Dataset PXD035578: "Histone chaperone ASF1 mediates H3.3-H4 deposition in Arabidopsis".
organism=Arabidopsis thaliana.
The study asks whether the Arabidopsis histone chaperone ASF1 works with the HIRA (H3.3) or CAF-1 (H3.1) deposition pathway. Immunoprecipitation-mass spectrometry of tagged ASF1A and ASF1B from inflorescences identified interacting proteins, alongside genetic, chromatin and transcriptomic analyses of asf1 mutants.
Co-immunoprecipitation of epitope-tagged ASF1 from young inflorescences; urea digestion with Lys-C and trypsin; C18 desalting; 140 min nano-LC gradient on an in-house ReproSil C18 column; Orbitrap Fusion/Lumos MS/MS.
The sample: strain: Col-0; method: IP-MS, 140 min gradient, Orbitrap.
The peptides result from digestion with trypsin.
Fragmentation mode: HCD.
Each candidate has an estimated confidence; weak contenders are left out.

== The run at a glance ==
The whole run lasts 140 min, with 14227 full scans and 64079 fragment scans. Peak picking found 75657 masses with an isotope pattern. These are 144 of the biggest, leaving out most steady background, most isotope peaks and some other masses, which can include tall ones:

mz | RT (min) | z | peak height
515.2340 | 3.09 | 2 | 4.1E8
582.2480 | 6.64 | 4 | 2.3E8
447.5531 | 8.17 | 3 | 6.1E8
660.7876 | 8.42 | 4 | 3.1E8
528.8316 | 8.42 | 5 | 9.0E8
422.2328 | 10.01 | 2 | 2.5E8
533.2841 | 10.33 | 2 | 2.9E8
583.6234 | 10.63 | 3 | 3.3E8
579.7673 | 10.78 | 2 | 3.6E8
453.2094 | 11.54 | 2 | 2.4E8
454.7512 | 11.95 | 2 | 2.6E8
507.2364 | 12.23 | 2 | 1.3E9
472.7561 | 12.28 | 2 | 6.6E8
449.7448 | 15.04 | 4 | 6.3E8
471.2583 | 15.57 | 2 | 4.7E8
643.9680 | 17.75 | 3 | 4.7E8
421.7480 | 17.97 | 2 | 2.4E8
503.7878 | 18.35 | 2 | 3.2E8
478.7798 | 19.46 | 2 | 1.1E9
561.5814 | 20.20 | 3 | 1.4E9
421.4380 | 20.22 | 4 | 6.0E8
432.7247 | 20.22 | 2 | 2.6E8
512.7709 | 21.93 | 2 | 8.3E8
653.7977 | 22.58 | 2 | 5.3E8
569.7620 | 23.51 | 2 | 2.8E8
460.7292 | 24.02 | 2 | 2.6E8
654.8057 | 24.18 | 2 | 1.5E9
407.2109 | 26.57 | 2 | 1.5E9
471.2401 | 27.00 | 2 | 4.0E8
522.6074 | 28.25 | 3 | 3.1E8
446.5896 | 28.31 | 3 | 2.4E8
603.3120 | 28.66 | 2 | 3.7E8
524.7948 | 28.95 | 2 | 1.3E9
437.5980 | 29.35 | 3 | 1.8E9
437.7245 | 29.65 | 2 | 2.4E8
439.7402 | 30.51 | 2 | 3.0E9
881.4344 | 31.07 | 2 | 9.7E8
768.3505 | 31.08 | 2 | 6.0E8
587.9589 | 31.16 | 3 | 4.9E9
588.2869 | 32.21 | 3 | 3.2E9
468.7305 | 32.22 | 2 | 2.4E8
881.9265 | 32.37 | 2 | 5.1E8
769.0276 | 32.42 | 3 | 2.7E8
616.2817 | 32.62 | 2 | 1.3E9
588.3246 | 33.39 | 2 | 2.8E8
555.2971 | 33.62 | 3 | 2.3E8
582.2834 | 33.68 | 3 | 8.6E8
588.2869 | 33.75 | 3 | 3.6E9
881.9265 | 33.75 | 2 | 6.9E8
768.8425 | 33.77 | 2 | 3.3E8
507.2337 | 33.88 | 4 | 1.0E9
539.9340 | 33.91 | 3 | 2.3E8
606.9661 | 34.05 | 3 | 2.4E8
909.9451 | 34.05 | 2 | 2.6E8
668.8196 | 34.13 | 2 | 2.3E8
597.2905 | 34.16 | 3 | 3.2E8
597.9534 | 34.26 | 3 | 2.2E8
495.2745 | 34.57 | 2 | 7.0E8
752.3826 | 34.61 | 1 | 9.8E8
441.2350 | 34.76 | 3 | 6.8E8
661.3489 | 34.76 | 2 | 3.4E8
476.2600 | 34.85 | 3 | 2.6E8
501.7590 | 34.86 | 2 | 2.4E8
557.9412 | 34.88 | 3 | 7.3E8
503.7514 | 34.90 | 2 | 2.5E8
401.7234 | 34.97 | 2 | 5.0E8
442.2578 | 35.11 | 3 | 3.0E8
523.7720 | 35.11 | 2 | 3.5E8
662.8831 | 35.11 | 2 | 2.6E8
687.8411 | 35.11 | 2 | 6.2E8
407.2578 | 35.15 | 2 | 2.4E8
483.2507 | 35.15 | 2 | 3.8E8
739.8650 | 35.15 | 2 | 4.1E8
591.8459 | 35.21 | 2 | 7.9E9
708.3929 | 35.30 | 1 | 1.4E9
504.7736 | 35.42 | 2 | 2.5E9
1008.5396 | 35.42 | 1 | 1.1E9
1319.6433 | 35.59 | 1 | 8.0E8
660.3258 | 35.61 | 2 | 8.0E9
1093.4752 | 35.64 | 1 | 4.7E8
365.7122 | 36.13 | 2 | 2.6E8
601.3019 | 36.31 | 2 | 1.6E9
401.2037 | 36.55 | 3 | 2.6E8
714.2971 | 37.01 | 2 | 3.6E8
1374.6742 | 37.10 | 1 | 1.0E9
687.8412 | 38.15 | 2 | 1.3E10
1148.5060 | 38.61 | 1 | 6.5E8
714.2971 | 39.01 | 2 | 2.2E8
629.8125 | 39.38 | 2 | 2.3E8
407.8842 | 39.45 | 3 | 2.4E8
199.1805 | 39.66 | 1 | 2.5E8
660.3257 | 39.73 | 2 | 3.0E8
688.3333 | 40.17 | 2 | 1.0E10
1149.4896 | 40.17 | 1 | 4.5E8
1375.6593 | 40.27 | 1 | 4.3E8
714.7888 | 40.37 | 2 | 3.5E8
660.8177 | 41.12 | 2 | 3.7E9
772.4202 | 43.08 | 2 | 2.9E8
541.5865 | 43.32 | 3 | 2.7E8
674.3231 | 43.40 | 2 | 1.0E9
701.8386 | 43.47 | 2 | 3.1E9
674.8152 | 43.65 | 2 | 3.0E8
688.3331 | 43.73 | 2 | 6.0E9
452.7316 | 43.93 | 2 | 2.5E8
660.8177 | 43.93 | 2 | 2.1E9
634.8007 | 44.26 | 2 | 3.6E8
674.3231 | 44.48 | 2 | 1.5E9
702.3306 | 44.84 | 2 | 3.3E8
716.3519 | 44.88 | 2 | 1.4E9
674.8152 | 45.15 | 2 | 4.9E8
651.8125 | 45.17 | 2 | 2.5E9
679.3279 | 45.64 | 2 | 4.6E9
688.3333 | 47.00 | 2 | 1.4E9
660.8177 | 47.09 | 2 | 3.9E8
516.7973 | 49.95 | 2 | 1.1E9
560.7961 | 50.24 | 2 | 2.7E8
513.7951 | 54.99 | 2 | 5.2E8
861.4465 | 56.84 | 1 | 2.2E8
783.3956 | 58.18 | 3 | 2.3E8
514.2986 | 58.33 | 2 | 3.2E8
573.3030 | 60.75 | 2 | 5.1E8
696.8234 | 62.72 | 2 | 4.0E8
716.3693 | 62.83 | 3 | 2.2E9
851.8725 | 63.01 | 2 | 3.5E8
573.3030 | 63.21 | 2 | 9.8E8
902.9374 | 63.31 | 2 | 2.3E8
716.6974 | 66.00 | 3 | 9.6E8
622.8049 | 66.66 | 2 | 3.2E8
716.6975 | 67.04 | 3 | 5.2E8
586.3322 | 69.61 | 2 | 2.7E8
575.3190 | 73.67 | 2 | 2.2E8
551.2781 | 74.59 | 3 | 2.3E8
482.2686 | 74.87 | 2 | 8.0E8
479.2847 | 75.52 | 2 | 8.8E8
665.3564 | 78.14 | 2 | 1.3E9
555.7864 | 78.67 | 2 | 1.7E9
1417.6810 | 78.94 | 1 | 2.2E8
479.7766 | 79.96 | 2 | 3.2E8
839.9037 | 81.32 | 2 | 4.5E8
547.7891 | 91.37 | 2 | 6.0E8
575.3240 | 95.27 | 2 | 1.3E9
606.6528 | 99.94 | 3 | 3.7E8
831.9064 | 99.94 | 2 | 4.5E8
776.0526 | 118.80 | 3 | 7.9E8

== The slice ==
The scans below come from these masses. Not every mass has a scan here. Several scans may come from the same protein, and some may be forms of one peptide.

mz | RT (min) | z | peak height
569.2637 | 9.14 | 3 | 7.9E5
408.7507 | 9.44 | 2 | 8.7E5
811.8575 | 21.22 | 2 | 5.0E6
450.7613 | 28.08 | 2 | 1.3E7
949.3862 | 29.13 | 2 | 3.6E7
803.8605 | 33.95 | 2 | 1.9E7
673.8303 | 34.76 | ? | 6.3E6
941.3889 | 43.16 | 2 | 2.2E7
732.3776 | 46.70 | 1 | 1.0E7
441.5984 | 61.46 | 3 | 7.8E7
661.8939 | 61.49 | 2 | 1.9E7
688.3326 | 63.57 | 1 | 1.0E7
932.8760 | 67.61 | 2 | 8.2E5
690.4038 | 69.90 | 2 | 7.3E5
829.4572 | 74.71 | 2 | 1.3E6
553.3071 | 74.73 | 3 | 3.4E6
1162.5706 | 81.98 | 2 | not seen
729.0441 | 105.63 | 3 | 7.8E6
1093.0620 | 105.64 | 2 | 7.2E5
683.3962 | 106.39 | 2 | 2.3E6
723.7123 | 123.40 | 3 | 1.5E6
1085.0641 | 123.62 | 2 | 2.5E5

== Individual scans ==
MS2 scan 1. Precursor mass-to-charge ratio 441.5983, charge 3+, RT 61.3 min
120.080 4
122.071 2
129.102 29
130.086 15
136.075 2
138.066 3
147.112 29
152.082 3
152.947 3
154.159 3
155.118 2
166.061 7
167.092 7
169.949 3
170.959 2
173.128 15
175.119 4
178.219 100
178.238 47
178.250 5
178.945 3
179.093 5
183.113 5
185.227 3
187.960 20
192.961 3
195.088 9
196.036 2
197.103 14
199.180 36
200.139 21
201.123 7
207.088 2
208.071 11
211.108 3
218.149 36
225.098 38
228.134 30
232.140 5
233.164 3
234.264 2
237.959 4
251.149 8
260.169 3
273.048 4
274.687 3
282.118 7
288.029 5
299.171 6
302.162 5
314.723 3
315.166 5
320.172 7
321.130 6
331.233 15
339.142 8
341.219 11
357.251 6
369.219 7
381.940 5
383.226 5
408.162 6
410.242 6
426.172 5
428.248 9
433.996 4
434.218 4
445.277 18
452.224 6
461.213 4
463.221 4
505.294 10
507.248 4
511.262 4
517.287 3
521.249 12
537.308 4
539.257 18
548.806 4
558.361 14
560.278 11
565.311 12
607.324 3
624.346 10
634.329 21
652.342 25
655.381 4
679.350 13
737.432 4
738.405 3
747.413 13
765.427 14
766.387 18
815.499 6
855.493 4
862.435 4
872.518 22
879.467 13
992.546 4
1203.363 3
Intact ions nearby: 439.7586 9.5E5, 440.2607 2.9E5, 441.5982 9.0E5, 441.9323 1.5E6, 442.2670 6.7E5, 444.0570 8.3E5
Proposed peptides:
1) LISHGGSLLNLAK: 99%
From: Probable nucleolar protein 5-1 (NOP5-1, O04658)
Identified fragments: y2 = 218.149, a2 = 199.180, y1-H2O = 129.102, y1 = 147.112, b7 = 652.342, y9 = 872.518, y2-H2O = 200.139, b7-H2O = 634.329, y4 = 445.277, y3 = 331.233, y1-NH3 = 130.086, y5 = 558.361, b8 = 765.427, b8-H2O = 747.413, b6 = 565.311, int(LLN) = 341.219, a7 = 624.346, y10 2+ = 505.294, y4-NH3 = 428.248, int(SHGG) = 339.142, int(SHG) = 282.118, y2-NH3 = 201.123, y8 = 815.499, int(NLA) = 299.171, int(GGSL) = 315.166, y9-NH3 = 855.493, y11 2+ = 548.806, a8 = 737.432, b10 = 992.546

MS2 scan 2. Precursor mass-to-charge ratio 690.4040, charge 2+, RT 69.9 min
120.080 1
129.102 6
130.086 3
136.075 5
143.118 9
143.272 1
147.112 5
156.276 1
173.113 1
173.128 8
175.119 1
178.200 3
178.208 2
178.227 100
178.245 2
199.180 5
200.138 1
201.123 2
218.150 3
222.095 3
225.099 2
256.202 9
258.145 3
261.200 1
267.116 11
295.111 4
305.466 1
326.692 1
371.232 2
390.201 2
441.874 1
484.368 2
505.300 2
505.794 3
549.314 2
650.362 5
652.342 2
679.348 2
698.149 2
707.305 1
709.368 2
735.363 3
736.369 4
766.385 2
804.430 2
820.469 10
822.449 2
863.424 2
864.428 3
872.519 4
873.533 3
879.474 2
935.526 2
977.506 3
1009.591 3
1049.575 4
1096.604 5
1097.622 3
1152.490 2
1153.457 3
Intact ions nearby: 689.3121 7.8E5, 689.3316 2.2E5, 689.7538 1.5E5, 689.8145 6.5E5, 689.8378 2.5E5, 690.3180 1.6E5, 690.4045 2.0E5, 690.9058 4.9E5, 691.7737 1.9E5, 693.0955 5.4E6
Against scan 1, the neutral mass is about 57.02 Da heavier. Recurring here: scan 1's y1, y2, y9 and y10 2+. Shifted by that mass: that scan's b7 to 709.368, b8 to 822.449, b10 to 1049.575.
Proposed peptides:
1) [Carbamidomethyl]-LISHGGSLLNLAK: 70%
From: Probable nucleolar protein 5-1 (NOP5-1, O04658), if the peptide is right
Identified fragments: a1 = 143.118, a2 = 256.202, y1-H2O = 129.102, y11 = 1096.604, y1 = 147.112, y9 = 872.519, b10 = 1049.575, y1-NH3 = 130.086, int(GSL) = 258.145, y2 = 218.150, y10 = 1009.591, y2-NH3 = 201.123, b8 = 822.449, b8-H2O = 804.430, b9 = 935.526, b7 = 709.368, b3 = 371.232, y10 2+ = 505.300, y2-H2O = 200.138

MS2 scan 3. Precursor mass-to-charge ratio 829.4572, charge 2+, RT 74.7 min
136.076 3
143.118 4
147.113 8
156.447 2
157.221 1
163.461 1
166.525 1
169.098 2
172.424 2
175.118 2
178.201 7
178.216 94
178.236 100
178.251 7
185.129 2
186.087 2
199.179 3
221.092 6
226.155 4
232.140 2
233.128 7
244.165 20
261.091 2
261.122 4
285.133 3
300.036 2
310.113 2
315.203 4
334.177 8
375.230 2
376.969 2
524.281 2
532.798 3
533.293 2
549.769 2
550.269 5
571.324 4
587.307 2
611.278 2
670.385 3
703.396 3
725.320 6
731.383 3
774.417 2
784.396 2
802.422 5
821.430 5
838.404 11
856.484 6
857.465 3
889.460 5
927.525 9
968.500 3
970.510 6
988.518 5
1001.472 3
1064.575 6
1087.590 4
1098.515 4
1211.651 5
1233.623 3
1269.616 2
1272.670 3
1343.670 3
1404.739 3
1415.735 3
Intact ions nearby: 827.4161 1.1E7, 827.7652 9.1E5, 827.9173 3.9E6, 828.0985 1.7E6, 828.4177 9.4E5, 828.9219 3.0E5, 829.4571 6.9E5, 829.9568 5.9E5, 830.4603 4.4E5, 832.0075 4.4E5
Proposed peptides:
1) YGLIFHASVVGQAAPK: 99%
From: Probable nucleolar protein 5-1 (NOP5-1, O04658)
Identified fragments: y2 = 244.165, y10 = 927.525, b3 = 334.177, y1 = 147.113, y9 = 856.484, b9-H2O = 970.510, b2 = 221.092, y11 = 1064.575, b9 = 988.518, b8 = 889.460, b7 = 802.422, y12 = 1211.651, y2-H2O = 226.155, y3 = 315.203, b10 = 1087.590, y6 = 571.324, imm. Y = 136.076, y11 2+ = 532.798, b12 = 1272.670, b6 = 731.383, a6 = 703.396, y7 = 670.385, y11-NH3 2+ = 524.281

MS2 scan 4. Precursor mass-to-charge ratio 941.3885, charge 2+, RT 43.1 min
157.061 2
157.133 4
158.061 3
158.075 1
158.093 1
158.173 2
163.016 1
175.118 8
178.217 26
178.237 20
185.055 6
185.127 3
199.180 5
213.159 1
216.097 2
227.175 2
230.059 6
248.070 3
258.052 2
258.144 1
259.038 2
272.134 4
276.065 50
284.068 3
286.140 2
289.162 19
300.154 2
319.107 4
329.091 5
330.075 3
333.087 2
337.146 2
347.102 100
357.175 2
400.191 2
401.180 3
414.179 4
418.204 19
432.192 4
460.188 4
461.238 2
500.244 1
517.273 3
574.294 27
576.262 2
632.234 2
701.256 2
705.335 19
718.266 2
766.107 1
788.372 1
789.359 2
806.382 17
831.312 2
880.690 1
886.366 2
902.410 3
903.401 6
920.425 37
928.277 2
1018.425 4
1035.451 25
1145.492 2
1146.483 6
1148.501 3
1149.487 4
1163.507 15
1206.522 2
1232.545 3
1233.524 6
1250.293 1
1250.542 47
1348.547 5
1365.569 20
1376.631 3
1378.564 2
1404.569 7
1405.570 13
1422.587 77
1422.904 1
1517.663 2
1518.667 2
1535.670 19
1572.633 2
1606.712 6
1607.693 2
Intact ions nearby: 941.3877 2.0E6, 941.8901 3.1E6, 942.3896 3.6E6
Proposed peptides:
1) C[Carbamidomethyl]DALGDSQDNTMGVENR: 99%
From: Probable nucleolar protein 5-1 (NOP5-1, O04658)
Identified fragments: b3 = 347.102, y13 = 1422.587, b2 = 276.065, y11 = 1250.542, y8 = 920.425, y5 = 574.294, y9 = 1035.451, y12 = 1365.569, y2 = 289.162, y3 = 418.204, y14 = 1535.670, y6 = 705.335, y7 = 806.382, y10 = 1163.507, y13-NH3 = 1405.570, y1 = 175.118, y13-H2O = 1404.569, y11-NH3 = 1233.524, y10-NH3 = 1146.483, y15 = 1606.712, y8-NH3 = 903.401, y12-NH3 = 1348.547, b3-H2O = 329.091, a4 = 432.192, a3 = 319.107, y2-NH3 = 272.134, b4 = 460.188, y9-NH3 = 1018.425, int(AL-CO) = 157.133, y4 = 517.273, y3-NH3 = 401.180, y8-H2O = 902.410, a2 = 248.070, int(AL) = 185.127, b7-H2O = 701.256, y14-H2O M+1 = 1518.667, int(DAL) = 300.154, b2-H2O = 258.052, b6 = 632.234, int(DALG) = 357.175, y10-H2O = 1145.492, int(SQ) = 216.097, int(LGD) = 286.140, y3-H2O = 400.191, y7-NH3 = 789.359, y14-H2O = 1517.663, y4-NH3 = 500.244, y7-H2O = 788.372, y1-NH3 = 158.093

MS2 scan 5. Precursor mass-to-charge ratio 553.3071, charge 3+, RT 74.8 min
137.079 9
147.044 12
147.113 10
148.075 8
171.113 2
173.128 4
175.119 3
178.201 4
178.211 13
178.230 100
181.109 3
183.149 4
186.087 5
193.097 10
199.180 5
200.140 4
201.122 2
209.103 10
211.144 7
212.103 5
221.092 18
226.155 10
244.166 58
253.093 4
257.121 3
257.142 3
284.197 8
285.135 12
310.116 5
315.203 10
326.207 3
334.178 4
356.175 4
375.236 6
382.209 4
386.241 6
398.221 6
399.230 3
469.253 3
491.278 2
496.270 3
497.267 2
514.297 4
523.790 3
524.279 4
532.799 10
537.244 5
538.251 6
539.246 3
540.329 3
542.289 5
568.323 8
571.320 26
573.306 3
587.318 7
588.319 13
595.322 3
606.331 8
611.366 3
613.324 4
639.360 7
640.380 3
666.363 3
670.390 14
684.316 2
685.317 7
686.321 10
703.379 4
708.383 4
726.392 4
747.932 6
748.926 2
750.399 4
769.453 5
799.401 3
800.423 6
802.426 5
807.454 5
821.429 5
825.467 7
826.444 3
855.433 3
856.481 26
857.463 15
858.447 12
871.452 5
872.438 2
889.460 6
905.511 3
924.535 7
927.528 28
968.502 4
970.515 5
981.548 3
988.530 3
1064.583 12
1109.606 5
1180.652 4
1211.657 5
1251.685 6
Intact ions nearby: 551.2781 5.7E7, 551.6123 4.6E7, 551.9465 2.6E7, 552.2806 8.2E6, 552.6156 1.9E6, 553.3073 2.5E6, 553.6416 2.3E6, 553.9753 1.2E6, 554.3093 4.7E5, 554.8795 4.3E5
Same neutral mass as scan 3, in a different charge state and at about the same time. The peaks in common include scan 3's y3, y6, y7, y9, y10, y11, y11 2+ and y12.
Proposed peptides:
1) YGLIFHASVVGQAAPK: 99%
From: Probable nucleolar protein 5-1 (NOP5-1, O04658)
Identified fragments: y2 = 244.166, y10 = 927.528, y9 = 856.481, y6 = 571.320, b2 = 221.092, y7 = 670.390, y11 = 1064.583, y3 = 315.203, y2-H2O = 226.155, y1 = 147.113, a2 = 193.097, y11 2+ = 532.799, y12 2+ = 606.331, int(GLI) = 284.197, y4 = 386.241, y15 2+ = 747.932, int(IFH) = 398.221, b8 = 889.460, b9-H2O = 970.515, y8 = 769.453, b7 = 802.426, y12 = 1211.657, b8-H2O = 871.452, y11-NH3 2+ = 524.279, b3 = 334.178, int(FHA) = 356.175, y5 = 514.297, b9 = 988.530, y11-H2O 2+ = 523.790, y5-NH3 = 497.267

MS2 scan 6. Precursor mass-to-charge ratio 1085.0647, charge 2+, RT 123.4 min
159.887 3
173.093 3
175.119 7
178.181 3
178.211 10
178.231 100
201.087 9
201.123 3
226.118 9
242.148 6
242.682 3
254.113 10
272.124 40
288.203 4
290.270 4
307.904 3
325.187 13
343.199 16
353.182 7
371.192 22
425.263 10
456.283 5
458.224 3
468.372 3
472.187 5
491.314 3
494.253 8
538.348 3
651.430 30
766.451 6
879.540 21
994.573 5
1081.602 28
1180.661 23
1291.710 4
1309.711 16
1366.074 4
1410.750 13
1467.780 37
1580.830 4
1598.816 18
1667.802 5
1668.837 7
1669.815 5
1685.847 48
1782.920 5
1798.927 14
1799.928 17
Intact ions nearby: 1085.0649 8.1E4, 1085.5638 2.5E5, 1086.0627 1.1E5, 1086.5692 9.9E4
Proposed peptides:
1) EAAVISMGTEVSDLDLLHIR: 99%
From: Probable nucleolar protein 5-1 (NOP5-1, O04658)
Identified fragments: y15 = 1685.847, b3 = 272.124, y13 = 1467.780, y5 = 651.430, y9 = 1081.602, y10 = 1180.661, b4 = 371.192, y7 = 879.540, y14 = 1598.816, y16 M+1 = 1799.928, a4 = 343.199, y11 = 1309.711, y16 = 1798.927, y12 = 1410.750, y3 = 425.263, b3-H2O = 254.113, b2 = 201.087, b4-H2O = 353.182, y1 = 175.119, y15-NH3 = 1668.837, int(AAV) = 242.148, y6 = 766.451, y8 = 994.573, y2 = 288.203, y14-H2O = 1580.830, y11-H2O = 1291.710, y4 = 538.348, int(IS) = 201.123, a2 = 173.093

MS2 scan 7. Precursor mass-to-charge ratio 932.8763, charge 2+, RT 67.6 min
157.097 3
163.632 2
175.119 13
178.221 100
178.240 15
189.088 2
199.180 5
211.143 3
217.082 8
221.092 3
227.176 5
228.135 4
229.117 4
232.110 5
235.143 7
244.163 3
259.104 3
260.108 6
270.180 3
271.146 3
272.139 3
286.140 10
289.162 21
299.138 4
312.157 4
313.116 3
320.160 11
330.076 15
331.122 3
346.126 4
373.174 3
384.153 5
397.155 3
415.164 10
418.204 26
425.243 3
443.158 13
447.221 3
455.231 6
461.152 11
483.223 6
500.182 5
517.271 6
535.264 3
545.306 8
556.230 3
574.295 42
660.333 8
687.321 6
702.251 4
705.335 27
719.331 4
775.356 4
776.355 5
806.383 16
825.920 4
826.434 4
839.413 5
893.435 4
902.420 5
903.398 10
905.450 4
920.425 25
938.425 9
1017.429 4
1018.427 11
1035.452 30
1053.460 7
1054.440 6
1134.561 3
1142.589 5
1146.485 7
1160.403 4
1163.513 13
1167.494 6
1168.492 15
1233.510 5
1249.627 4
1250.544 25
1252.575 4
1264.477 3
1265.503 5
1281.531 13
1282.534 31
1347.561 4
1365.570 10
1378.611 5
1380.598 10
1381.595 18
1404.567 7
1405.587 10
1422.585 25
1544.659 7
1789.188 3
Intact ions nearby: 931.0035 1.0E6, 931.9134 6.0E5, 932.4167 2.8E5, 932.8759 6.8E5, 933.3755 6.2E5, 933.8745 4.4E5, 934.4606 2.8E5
Compared with scan 4, this peptide measures about 17.02 Da lighter. The peaks in common include that scan's y6, y7, y8, y9, y10, y11, y12 and y13. Moved by the same mass: that scan's b3 to 330.076, b4 to 443.158.
Proposed peptides:
1) C[Pyro-carbamidomethyl]DALGDSQDNTMGVENR: 70%
From: Probable nucleolar protein 5-1 (NOP5-1, O04658), if the peptide is right
Identified fragments: y5 = 574.295, y9 = 1035.452, y6 = 705.335, y3 = 418.204, y11 = 1250.544, y8 = 920.425, y13 = 1422.585, y2 = 289.162, y7 = 806.383, b3 = 330.076, b4 = 443.158, y10 = 1163.513, y1 = 175.119, y9-NH3 = 1018.427, y12 = 1365.570, int(LGD) = 286.140, a4 = 415.164, y8-NH3 = 903.398, y10-NH3 = 1146.485, y6-H2O = 687.321, y4 = 517.271, y11-NH3 = 1233.510, b5 = 500.182, y8-H2O = 902.420, int(VE) = 229.117, y12-H2O = 1347.561, int(LGDS) = 373.174, int(GV) = 157.097, int(DSQ-H2O) = 313.116, y2-NH3 = 272.139, int(DSQ) = 331.122

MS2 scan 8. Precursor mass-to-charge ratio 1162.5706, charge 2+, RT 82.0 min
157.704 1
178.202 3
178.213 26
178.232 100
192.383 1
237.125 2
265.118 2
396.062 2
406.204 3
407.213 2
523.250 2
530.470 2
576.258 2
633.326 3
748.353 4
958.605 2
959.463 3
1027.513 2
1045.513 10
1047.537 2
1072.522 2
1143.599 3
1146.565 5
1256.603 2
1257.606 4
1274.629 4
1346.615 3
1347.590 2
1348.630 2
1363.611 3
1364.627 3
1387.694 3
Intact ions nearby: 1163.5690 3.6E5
Proposed peptides:
1) TYNTAADSLLQTPTVDSENGVK: 90%
From: Probable nucleolar protein 5-1 (NOP5-1, O04658)
Identified fragments: y10 = 1045.513, y11 = 1146.565, y12-NH3 = 1257.606, y12 = 1274.629, y7 = 748.353, y6 = 633.326, y13 = 1387.694, a2 = 237.125, b2 = 265.118, y12-H2O = 1256.603, y10-H2O = 1027.513

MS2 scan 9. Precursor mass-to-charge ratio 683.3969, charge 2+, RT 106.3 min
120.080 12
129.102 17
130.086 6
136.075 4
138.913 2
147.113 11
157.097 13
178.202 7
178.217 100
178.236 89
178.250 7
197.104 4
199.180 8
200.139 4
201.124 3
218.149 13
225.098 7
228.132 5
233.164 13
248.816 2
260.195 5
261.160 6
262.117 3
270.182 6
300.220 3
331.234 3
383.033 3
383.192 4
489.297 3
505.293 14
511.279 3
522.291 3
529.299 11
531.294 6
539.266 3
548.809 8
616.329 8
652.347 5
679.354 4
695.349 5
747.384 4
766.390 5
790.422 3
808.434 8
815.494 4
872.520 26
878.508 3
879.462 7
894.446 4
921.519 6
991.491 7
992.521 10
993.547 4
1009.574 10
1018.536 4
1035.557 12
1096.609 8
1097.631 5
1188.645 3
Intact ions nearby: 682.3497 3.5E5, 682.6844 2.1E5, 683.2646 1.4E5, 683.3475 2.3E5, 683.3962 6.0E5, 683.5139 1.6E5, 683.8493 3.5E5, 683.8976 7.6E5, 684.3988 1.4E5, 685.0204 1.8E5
Relative to scan 1, the neutral mass is about 43.01 Da heavier. Shared peaks include that scan's y1, y2, y3, y8, y9, y10 2+ and y11 2+. Moved by the same mass: scan 1's b7 to 695.349, b8 to 808.434, b10 to 1035.557.
Proposed peptides:
1) [Carbamyl]-LISHGGSLLNLAK: 85%
From: Probable nucleolar protein 5-1 (NOP5-1, O04658)
Identified fragments: y9 = 872.520, a1 = 129.102, y10 2+ = 505.293, y2 = 218.149, b1 = 157.097, b10 = 1035.557, y1 = 147.113, y10 = 1009.574, y11 = 1096.609, y11 2+ = 548.809, b8 = 808.434, b9 = 921.519, y1-NH3 = 130.086, b2 = 270.182, b7 = 695.349, y8 = 815.494, b10-NH3 = 1018.536, y2-H2O = 200.139, y3 = 331.234, b8-H2O = 790.422, y2-NH3 = 201.124

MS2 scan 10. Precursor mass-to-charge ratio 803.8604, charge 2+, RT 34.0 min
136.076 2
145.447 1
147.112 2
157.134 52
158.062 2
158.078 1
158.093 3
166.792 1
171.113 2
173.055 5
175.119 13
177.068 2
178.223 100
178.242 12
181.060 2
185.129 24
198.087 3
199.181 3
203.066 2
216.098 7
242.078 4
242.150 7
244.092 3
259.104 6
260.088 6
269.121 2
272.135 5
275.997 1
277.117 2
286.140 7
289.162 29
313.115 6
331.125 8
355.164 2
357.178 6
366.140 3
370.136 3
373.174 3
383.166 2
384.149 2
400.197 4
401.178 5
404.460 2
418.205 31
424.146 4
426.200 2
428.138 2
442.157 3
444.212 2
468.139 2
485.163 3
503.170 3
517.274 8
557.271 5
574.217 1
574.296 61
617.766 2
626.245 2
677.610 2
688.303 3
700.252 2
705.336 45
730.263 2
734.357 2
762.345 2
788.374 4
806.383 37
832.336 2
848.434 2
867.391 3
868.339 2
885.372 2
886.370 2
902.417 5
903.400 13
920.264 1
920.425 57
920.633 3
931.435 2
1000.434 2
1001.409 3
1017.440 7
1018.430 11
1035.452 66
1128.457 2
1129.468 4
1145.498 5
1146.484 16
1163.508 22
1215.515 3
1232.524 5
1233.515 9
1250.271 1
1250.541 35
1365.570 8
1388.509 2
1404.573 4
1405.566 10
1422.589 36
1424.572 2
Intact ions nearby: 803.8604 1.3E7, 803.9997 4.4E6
Against scan 4, this peptide measures about 275.06 Da lighter. Recurring here: scan 4's y6, y7, y8, y9, y10, y11, y12 and y13. Shifted by that mass: that scan's b4 to 185.129 (b2 here), b6 to 357.178 (b4 here).
Proposed peptides:
1) ALGDSQDNTMGVENR: 99%
From: Probable nucleolar protein 5-1 (NOP5-1, O04658)
Identified fragments: y9 = 1035.452, y5 = 574.296, y8 = 920.425, a2 = 157.134, y6 = 705.336, y7 = 806.383, y13 = 1422.589, y11 = 1250.541, y3 = 418.205, y2 = 289.162, b2 = 185.129, y10 = 1163.508, y10-NH3 = 1146.484, y8-NH3 = 903.400, y1 = 175.119, y9-NH3 = 1018.430, y13-NH3 = 1405.566, y11-NH3 = 1233.515, y12 = 1365.570, y4 = 517.274, int(DSQ) = 331.125, int(SQ) = 216.098, b3 = 242.150, y9-H2O = 1017.440, int(LGD) = 286.140, int(GDS) = 260.088, int(DSQ-H2O) = 313.115, b4 = 357.178, int(GD) = 173.055, y2-NH3 = 272.135, y11-H2O = 1232.524, y10-H2O = 1145.498, y3-NH3 = 401.178, y5-NH3 = 557.271, y8-H2O = 902.417, y7-H2O = 788.374, int(GDS-H2O) = 242.078, y3-H2O = 400.197, y13-H2O = 1404.573, y1-NH3 = 158.093, int(SQ-H2O) = 198.087, int(QD) = 244.092, y6-NH3 = 688.303, int(LGDS) = 373.174, int(DS) = 203.066, b5 = 444.212, b5-H2O = 426.200, int(LG) = 171.113

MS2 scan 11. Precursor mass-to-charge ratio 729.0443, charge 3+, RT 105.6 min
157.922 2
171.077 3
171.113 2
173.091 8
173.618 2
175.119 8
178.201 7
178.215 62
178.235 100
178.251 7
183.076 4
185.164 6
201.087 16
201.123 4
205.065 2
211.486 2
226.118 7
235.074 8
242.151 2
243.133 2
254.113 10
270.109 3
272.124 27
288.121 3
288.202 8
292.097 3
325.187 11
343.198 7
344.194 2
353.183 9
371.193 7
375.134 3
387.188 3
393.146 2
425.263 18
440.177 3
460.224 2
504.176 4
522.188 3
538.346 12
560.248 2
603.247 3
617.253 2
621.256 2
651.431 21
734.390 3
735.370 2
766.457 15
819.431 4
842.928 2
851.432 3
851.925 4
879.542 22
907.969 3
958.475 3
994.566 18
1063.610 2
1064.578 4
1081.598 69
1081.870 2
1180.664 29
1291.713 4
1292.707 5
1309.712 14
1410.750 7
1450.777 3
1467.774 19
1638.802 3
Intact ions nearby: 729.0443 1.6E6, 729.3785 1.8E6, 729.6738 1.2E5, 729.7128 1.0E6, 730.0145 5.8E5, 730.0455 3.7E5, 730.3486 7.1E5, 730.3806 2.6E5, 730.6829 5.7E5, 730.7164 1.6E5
Against scan 6, this peptide measures about 16.00 Da heavier. Shared peaks include scan 6's y6, y7, y8, y9, y10, y11, y12 and y13.
Proposed peptides:
1) EAAVISM[Oxidation]GTEVSDLDLLHIR: 99%
From: Probable nucleolar protein 5-1 (NOP5-1, O04658)
Identified fragments: y9 = 1081.598, y10 = 1180.664, b3 = 272.124, y7 = 879.542, y5 = 651.431, y13 = 1467.774, y3 = 425.263, y8 = 994.566, b2 = 201.087, y6 = 766.457, y11 = 1309.712, y4 = 538.346, b3-H2O = 254.113, b4-H2O = 353.183, a2 = 173.091, y1 = 175.119, y2 = 288.202, int(SM[Oxidation]) = 235.074, a4 = 343.198, y12 = 1410.750, b4 = 371.193, y11-H2O M+1 = 1292.707, y15-CH4SO 2+ = 819.431, int(IS) = 201.123, y9-NH3 = 1064.578, y11-H2O = 1291.713, b2-H2O = 183.076, int(GTE) = 288.121, int(SM[Oxidation]G) = 292.097, y16 2+ = 907.969, y15 2+ = 851.432, int(GTE-H2O) = 270.109, int(GTEV) = 387.188, y13 2+ = 734.390, int(AV) = 171.113, int(SM[Oxidation]GT) = 393.146, int(M[Oxidation]G) = 205.065, int(AAV) = 242.151

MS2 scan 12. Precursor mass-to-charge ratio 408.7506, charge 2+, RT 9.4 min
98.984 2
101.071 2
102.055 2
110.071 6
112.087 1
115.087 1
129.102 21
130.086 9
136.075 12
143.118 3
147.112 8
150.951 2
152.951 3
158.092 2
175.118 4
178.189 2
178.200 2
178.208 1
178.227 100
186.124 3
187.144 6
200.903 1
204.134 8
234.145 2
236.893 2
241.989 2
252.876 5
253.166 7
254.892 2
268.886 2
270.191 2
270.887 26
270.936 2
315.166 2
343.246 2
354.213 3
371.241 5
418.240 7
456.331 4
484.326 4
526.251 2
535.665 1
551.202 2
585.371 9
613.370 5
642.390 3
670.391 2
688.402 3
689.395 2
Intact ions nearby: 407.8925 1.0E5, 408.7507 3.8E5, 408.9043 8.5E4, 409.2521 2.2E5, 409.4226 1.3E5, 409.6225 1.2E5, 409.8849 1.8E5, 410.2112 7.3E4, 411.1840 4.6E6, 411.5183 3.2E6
Proposed peptides:
1) LRTLEGK: 75%
From: Probable nucleolar protein 5-1 (NOP5-1, O04658), if the peptide is right
Identified fragments: y1-H2O = 129.102, y1-NH3 = 130.086, a5 = 585.371, y2 = 204.134, y1 = 147.112, b2-NH3 = 253.166, b5 = 613.370, b3 = 371.241, a4 = 456.331, b4 = 484.326, y2-H2O = 186.124, b3-NH3 = 354.213, a6 = 642.390, b6 = 670.391, imm. E = 102.055, b2 = 270.191, y3-H2O = 315.166, a3 = 343.246, imm. R-NH3 = 112.087

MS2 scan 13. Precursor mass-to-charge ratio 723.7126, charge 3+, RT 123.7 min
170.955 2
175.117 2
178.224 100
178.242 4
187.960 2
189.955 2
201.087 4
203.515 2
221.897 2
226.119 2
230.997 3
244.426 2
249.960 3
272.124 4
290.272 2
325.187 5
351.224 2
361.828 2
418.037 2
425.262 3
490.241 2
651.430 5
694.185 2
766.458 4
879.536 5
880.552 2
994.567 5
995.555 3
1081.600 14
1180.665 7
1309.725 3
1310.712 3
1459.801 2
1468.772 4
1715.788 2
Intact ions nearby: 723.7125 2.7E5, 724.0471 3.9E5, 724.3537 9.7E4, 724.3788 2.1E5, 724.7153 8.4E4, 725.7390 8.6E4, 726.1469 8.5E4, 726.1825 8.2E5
The same neutral mass as scan 6, in a different charge state and at about the same time. Shared peaks include that scan's y1, y3, y5, y6, y7, y8, y9 and y10.
Proposed peptides:
1) EAAVISMGTEVSDLDLLHIR: 99%
From: Probable nucleolar protein 5-1 (NOP5-1, O04658)
Identified fragments: y9 = 1081.600, y10 = 1180.665, y5 = 651.430, y7 = 879.536, y8 = 994.567, b3 = 272.124, y6 = 766.458, b2 = 201.087, y3 = 425.262, y1 = 175.117

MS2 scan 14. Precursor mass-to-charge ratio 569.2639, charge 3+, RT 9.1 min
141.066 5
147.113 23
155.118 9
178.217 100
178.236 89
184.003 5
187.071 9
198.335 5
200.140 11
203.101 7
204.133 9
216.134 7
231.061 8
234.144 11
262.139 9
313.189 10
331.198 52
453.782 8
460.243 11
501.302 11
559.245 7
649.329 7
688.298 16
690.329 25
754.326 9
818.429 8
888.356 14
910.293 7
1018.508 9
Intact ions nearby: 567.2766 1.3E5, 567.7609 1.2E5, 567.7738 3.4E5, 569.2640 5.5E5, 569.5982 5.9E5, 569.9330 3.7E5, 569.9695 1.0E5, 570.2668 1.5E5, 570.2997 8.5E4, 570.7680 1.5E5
Proposed peptides:
1) KADDEEEAKTEEPSK: 99%
From: Probable nucleolar protein 5-1 (NOP5-1, O04658)
Identified fragments: y3 = 331.198, y6 = 690.329, y1 = 147.113, b12 2+ = 688.298, b8 = 888.356, y4 = 460.243, b2 = 200.140, y2 = 234.144, y3-H2O = 313.189, y9 = 1018.508, int(AD) = 187.071, int(DD) = 231.061, y7 = 818.429, y2-H2O = 216.134, b5 = 559.245

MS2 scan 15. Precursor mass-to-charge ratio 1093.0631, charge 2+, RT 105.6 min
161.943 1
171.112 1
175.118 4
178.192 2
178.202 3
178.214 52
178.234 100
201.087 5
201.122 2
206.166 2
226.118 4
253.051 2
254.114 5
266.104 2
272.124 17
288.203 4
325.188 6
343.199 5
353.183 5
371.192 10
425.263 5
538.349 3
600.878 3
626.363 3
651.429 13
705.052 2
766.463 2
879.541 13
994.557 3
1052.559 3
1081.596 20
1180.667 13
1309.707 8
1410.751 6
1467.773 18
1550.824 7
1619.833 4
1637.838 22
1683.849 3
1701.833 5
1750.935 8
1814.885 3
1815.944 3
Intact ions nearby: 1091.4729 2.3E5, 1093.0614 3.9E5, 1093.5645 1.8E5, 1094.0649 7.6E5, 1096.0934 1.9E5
The same neutral mass as scan 11, at another charge and at about the same time. The peaks in common include that scan's y6, y7, y8, y9, y10, y11, y12 and y13.
Proposed peptides:
1) EAAVISM[Oxidation]GTEVSDLDLLHIR: 99%
From: Probable nucleolar protein 5-1 (NOP5-1, O04658)
Identified fragments: y15-CH4SO = 1637.838, y9 = 1081.596, y13 = 1467.773, b3 = 272.124, y7 = 879.541, y5 = 651.429, y10 = 1180.667, b4 = 371.192, y16-CH4SO = 1750.935, y11 = 1309.707, y14-CH4SO = 1550.824, y12 = 1410.751, a4 = 343.199, y3 = 425.263, b4-H2O = 353.183, y15 = 1701.833, b2 = 201.087, b3-H2O = 254.114, y1 = 175.118, y2 = 288.203, y8 = 994.557, y4 = 538.349, y15-H2O = 1683.849, y6 = 766.463, int(IS) = 201.122, int(AV) = 171.112

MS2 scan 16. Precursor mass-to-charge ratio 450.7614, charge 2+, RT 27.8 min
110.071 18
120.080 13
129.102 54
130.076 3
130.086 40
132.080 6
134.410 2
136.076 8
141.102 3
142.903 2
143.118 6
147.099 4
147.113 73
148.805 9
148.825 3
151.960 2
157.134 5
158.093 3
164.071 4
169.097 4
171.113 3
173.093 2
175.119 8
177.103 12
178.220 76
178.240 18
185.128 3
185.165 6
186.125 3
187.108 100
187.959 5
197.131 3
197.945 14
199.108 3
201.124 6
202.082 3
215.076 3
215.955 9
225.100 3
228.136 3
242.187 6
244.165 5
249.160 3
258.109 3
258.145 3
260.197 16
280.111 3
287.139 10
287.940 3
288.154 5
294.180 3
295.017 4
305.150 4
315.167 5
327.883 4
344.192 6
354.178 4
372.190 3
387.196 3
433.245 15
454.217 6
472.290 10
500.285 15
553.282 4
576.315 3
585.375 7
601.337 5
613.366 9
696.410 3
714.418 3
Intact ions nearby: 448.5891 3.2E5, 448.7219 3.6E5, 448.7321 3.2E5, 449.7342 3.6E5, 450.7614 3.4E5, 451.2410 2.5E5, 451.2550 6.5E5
Proposed peptides:
1) KGSGGLITPA: 98%
From: Probable nucleolar protein 5-1 (NOP5-1, O04658)
Identified fragments: y2 = 187.108, b6 = 500.285, a6 = 472.290, b7 = 613.366, a7 = 585.375, int(SGGL) = 315.167, y3 = 288.154, b2-NH3 = 169.097, b8-H2O = 696.410, b8 = 714.418, b5 = 387.196, int(GSG) = 202.082, int(GGL) = 228.136, b2 = 186.125

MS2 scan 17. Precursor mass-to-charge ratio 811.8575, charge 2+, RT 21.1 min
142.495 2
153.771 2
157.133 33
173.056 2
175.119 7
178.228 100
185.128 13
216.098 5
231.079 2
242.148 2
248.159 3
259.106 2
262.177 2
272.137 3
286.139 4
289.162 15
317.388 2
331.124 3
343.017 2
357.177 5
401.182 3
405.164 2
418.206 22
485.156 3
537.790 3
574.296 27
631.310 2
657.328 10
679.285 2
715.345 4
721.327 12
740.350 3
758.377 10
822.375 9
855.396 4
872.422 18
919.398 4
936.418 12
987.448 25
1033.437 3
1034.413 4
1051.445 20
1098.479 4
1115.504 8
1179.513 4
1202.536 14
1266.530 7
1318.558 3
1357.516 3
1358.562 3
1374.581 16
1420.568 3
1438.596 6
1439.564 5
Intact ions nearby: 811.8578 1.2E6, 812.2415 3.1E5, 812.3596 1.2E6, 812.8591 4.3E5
Against scan 10, this peptide measures about 15.99 Da heavier. Recurring here: that scan's b2, b3, b4, y1, y2, y3 and y5. Moved by the same mass: that scan's y6 to 721.327, y7 to 822.375, y8 to 936.418, y9 to 1051.445, y10 to 1179.513.
Proposed peptides:
1) ALGDSQDNTM[Oxidation]GVENR: 99%
From: Probable nucleolar protein 5-1 (NOP5-1, O04658)
Identified fragments: a2 = 157.133, y5 = 574.296, y9-CH4SO = 987.448, y3 = 418.206, y9 = 1051.445, y8-CH4SO = 872.422, y13-CH4SO = 1374.581, y2 = 289.162, y11-CH4SO = 1202.536, b2 = 185.128, y6 = 721.327, y8 = 936.418, y7-CH4SO = 758.377, y6-CH4SO = 657.328, y7 = 822.375, y10-CH4SO = 1115.504, y1 = 175.119, y11 = 1266.530, y13 = 1438.596, b4 = 357.177, int(SQ) = 216.098, int(LGD) = 286.139, y9-NH3 = 1034.413, y8-NH3 = 919.398, y10 = 1179.513, y9-H2O = 1033.437, int(DSQ) = 331.124, y3-NH3 = 401.182, y2-NH3 = 272.137, y13-H2O = 1420.568, b3 = 242.148, int(GD) = 173.056

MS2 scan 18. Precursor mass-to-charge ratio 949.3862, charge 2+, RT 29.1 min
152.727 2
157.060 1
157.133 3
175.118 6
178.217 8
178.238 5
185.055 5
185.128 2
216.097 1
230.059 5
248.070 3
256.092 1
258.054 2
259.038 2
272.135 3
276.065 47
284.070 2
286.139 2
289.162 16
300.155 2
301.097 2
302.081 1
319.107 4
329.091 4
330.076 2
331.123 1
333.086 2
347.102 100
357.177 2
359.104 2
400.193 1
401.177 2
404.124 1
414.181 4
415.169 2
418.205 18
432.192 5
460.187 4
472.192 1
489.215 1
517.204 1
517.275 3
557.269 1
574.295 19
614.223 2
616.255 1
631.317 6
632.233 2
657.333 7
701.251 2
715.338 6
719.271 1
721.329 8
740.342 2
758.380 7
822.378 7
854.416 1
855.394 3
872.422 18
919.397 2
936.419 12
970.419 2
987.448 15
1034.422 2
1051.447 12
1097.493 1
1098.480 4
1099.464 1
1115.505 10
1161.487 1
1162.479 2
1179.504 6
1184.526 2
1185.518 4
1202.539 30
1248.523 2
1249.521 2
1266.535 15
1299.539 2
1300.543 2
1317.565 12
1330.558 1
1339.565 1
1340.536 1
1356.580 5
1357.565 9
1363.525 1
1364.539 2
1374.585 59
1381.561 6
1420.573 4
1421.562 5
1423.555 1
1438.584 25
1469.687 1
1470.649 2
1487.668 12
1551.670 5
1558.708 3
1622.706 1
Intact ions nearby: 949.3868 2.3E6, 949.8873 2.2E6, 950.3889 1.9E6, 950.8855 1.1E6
Relative to scan 4, this peptide measures about 16.00 Da heavier. Recurring here: that scan's b3, b4, b6, y1, y2, y3, y4 and y5. Moved by the same mass: scan 4's y6 to 721.329, y7 to 822.378, y8 to 936.419, y9 to 1051.447, y10 to 1179.504.
Proposed peptides:
1) C[Carbamidomethyl]DALGDSQDNTM[Oxidation]GVENR: 99%
From: Probable nucleolar protein 5-1 (NOP5-1, O04658)
Identified fragments: b3 = 347.102, y13-CH4SO = 1374.585, b2 = 276.065, y11-CH4SO = 1202.539, y13 = 1438.584, y5 = 574.295, y3 = 418.205, y8-CH4SO = 872.422, y2 = 289.162, y9-CH4SO = 987.448, y11 = 1266.535, y12-CH4SO = 1317.565, y14-CH4SO = 1487.668, y8 = 936.419, y9 = 1051.447, y10-CH4SO = 1115.505, y6 = 721.329, y7 = 822.378, y6-CH4SO = 657.333, y7-CH4SO = 758.380, y12 = 1381.561, y10 = 1179.504, y1 = 175.118, y13-NH3 = 1421.562, y14 = 1551.670, a4 = 432.192, a3 = 319.107, b3-H2O = 329.091, b4 = 460.187, y13-H2O = 1420.573, a2 = 248.070, y4 = 517.275, y15-CH4SO = 1558.708, y2-NH3 = 272.135, int(AL-CO) = 157.133, b2-H2O = 258.054, y10-NH3 = 1162.479, y11-NH3 = 1249.521, int(AL) = 185.128, y9-NH3 = 1034.422, b6 = 632.233, int(DAL) = 300.155, int(LGD) = 286.139, b7-H2O = 701.251, y12-NH3 = 1364.539, int(DALG) = 357.177, b6-H2O = 614.223, y8-NH3 = 919.397, y3-NH3 = 401.177, y11-H2O = 1248.523, int(SQ) = 216.097, y10-H2O = 1161.487, b7 = 719.271, y15 = 1622.706, a5 = 489.215, b5 = 517.204, int(DSQ) = 331.123, y5-NH3 = 557.269, y3-H2O = 400.193

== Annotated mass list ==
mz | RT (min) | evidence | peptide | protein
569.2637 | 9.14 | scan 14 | KADDEEEAKTEEPSK | NOP5-1
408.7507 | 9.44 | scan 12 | LRTLEGK (uncertain) | NOP5-1, if the peptide is right
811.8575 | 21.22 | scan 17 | ALGDSQDNTM[Oxidation]GVENR | NOP5-1
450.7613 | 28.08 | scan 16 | KGSGGLITPA | NOP5-1
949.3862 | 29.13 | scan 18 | C[Carbamidomethyl]DALGDSQDNTM[Oxidation]GVENR | NOP5-1
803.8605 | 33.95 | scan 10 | ALGDSQDNTMGVENR | NOP5-1
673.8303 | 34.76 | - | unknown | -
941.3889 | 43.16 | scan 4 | C[Carbamidomethyl]DALGDSQDNTMGVENR | NOP5-1
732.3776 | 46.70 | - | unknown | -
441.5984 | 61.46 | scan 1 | LISHGGSLLNLAK | NOP5-1
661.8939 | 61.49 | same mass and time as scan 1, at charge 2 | LISHGGSLLNLAK | NOP5-1
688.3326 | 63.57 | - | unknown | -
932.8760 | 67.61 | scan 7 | C[Pyro-carbamidomethyl]DALGDSQDNTMGVENR (uncertain) | NOP5-1, if the peptide is right
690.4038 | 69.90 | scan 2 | [Carbamidomethyl]-LISHGGSLLNLAK (uncertain) | NOP5-1, if the peptide is right
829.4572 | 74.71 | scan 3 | YGLIFHASVVGQAAPK | NOP5-1
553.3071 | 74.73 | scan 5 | YGLIFHASVVGQAAPK | NOP5-1
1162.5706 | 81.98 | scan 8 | TYNTAADSLLQTPTVDSENGVK | NOP5-1
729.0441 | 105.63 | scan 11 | EAAVISM[Oxidation]GTEVSDLDLLHIR | NOP5-1
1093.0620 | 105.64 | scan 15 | EAAVISM[Oxidation]GTEVSDLDLLHIR | NOP5-1
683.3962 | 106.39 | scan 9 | [Carbamyl]-LISHGGSLLNLAK | NOP5-1
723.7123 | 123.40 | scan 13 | EAAVISMGTEVSDLDLLHIR | NOP5-1
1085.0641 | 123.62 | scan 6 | EAAVISMGTEVSDLDLLHIR | NOP5-1

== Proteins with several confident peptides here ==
- Scans 1, 3, 4, 5, 6, 8, 9, 10, 11, 13, 14, 15, 16, 17 and 18: 8 peptides of Probable nucleolar protein 5-1 (NOP5-1, O04658). These scans cover residues 234-253, 296-308, 336-351, 370-386, 423-432, 434-455 and 465-479 of its 533 residues. Scans 2, 7 and 12 may belong here too.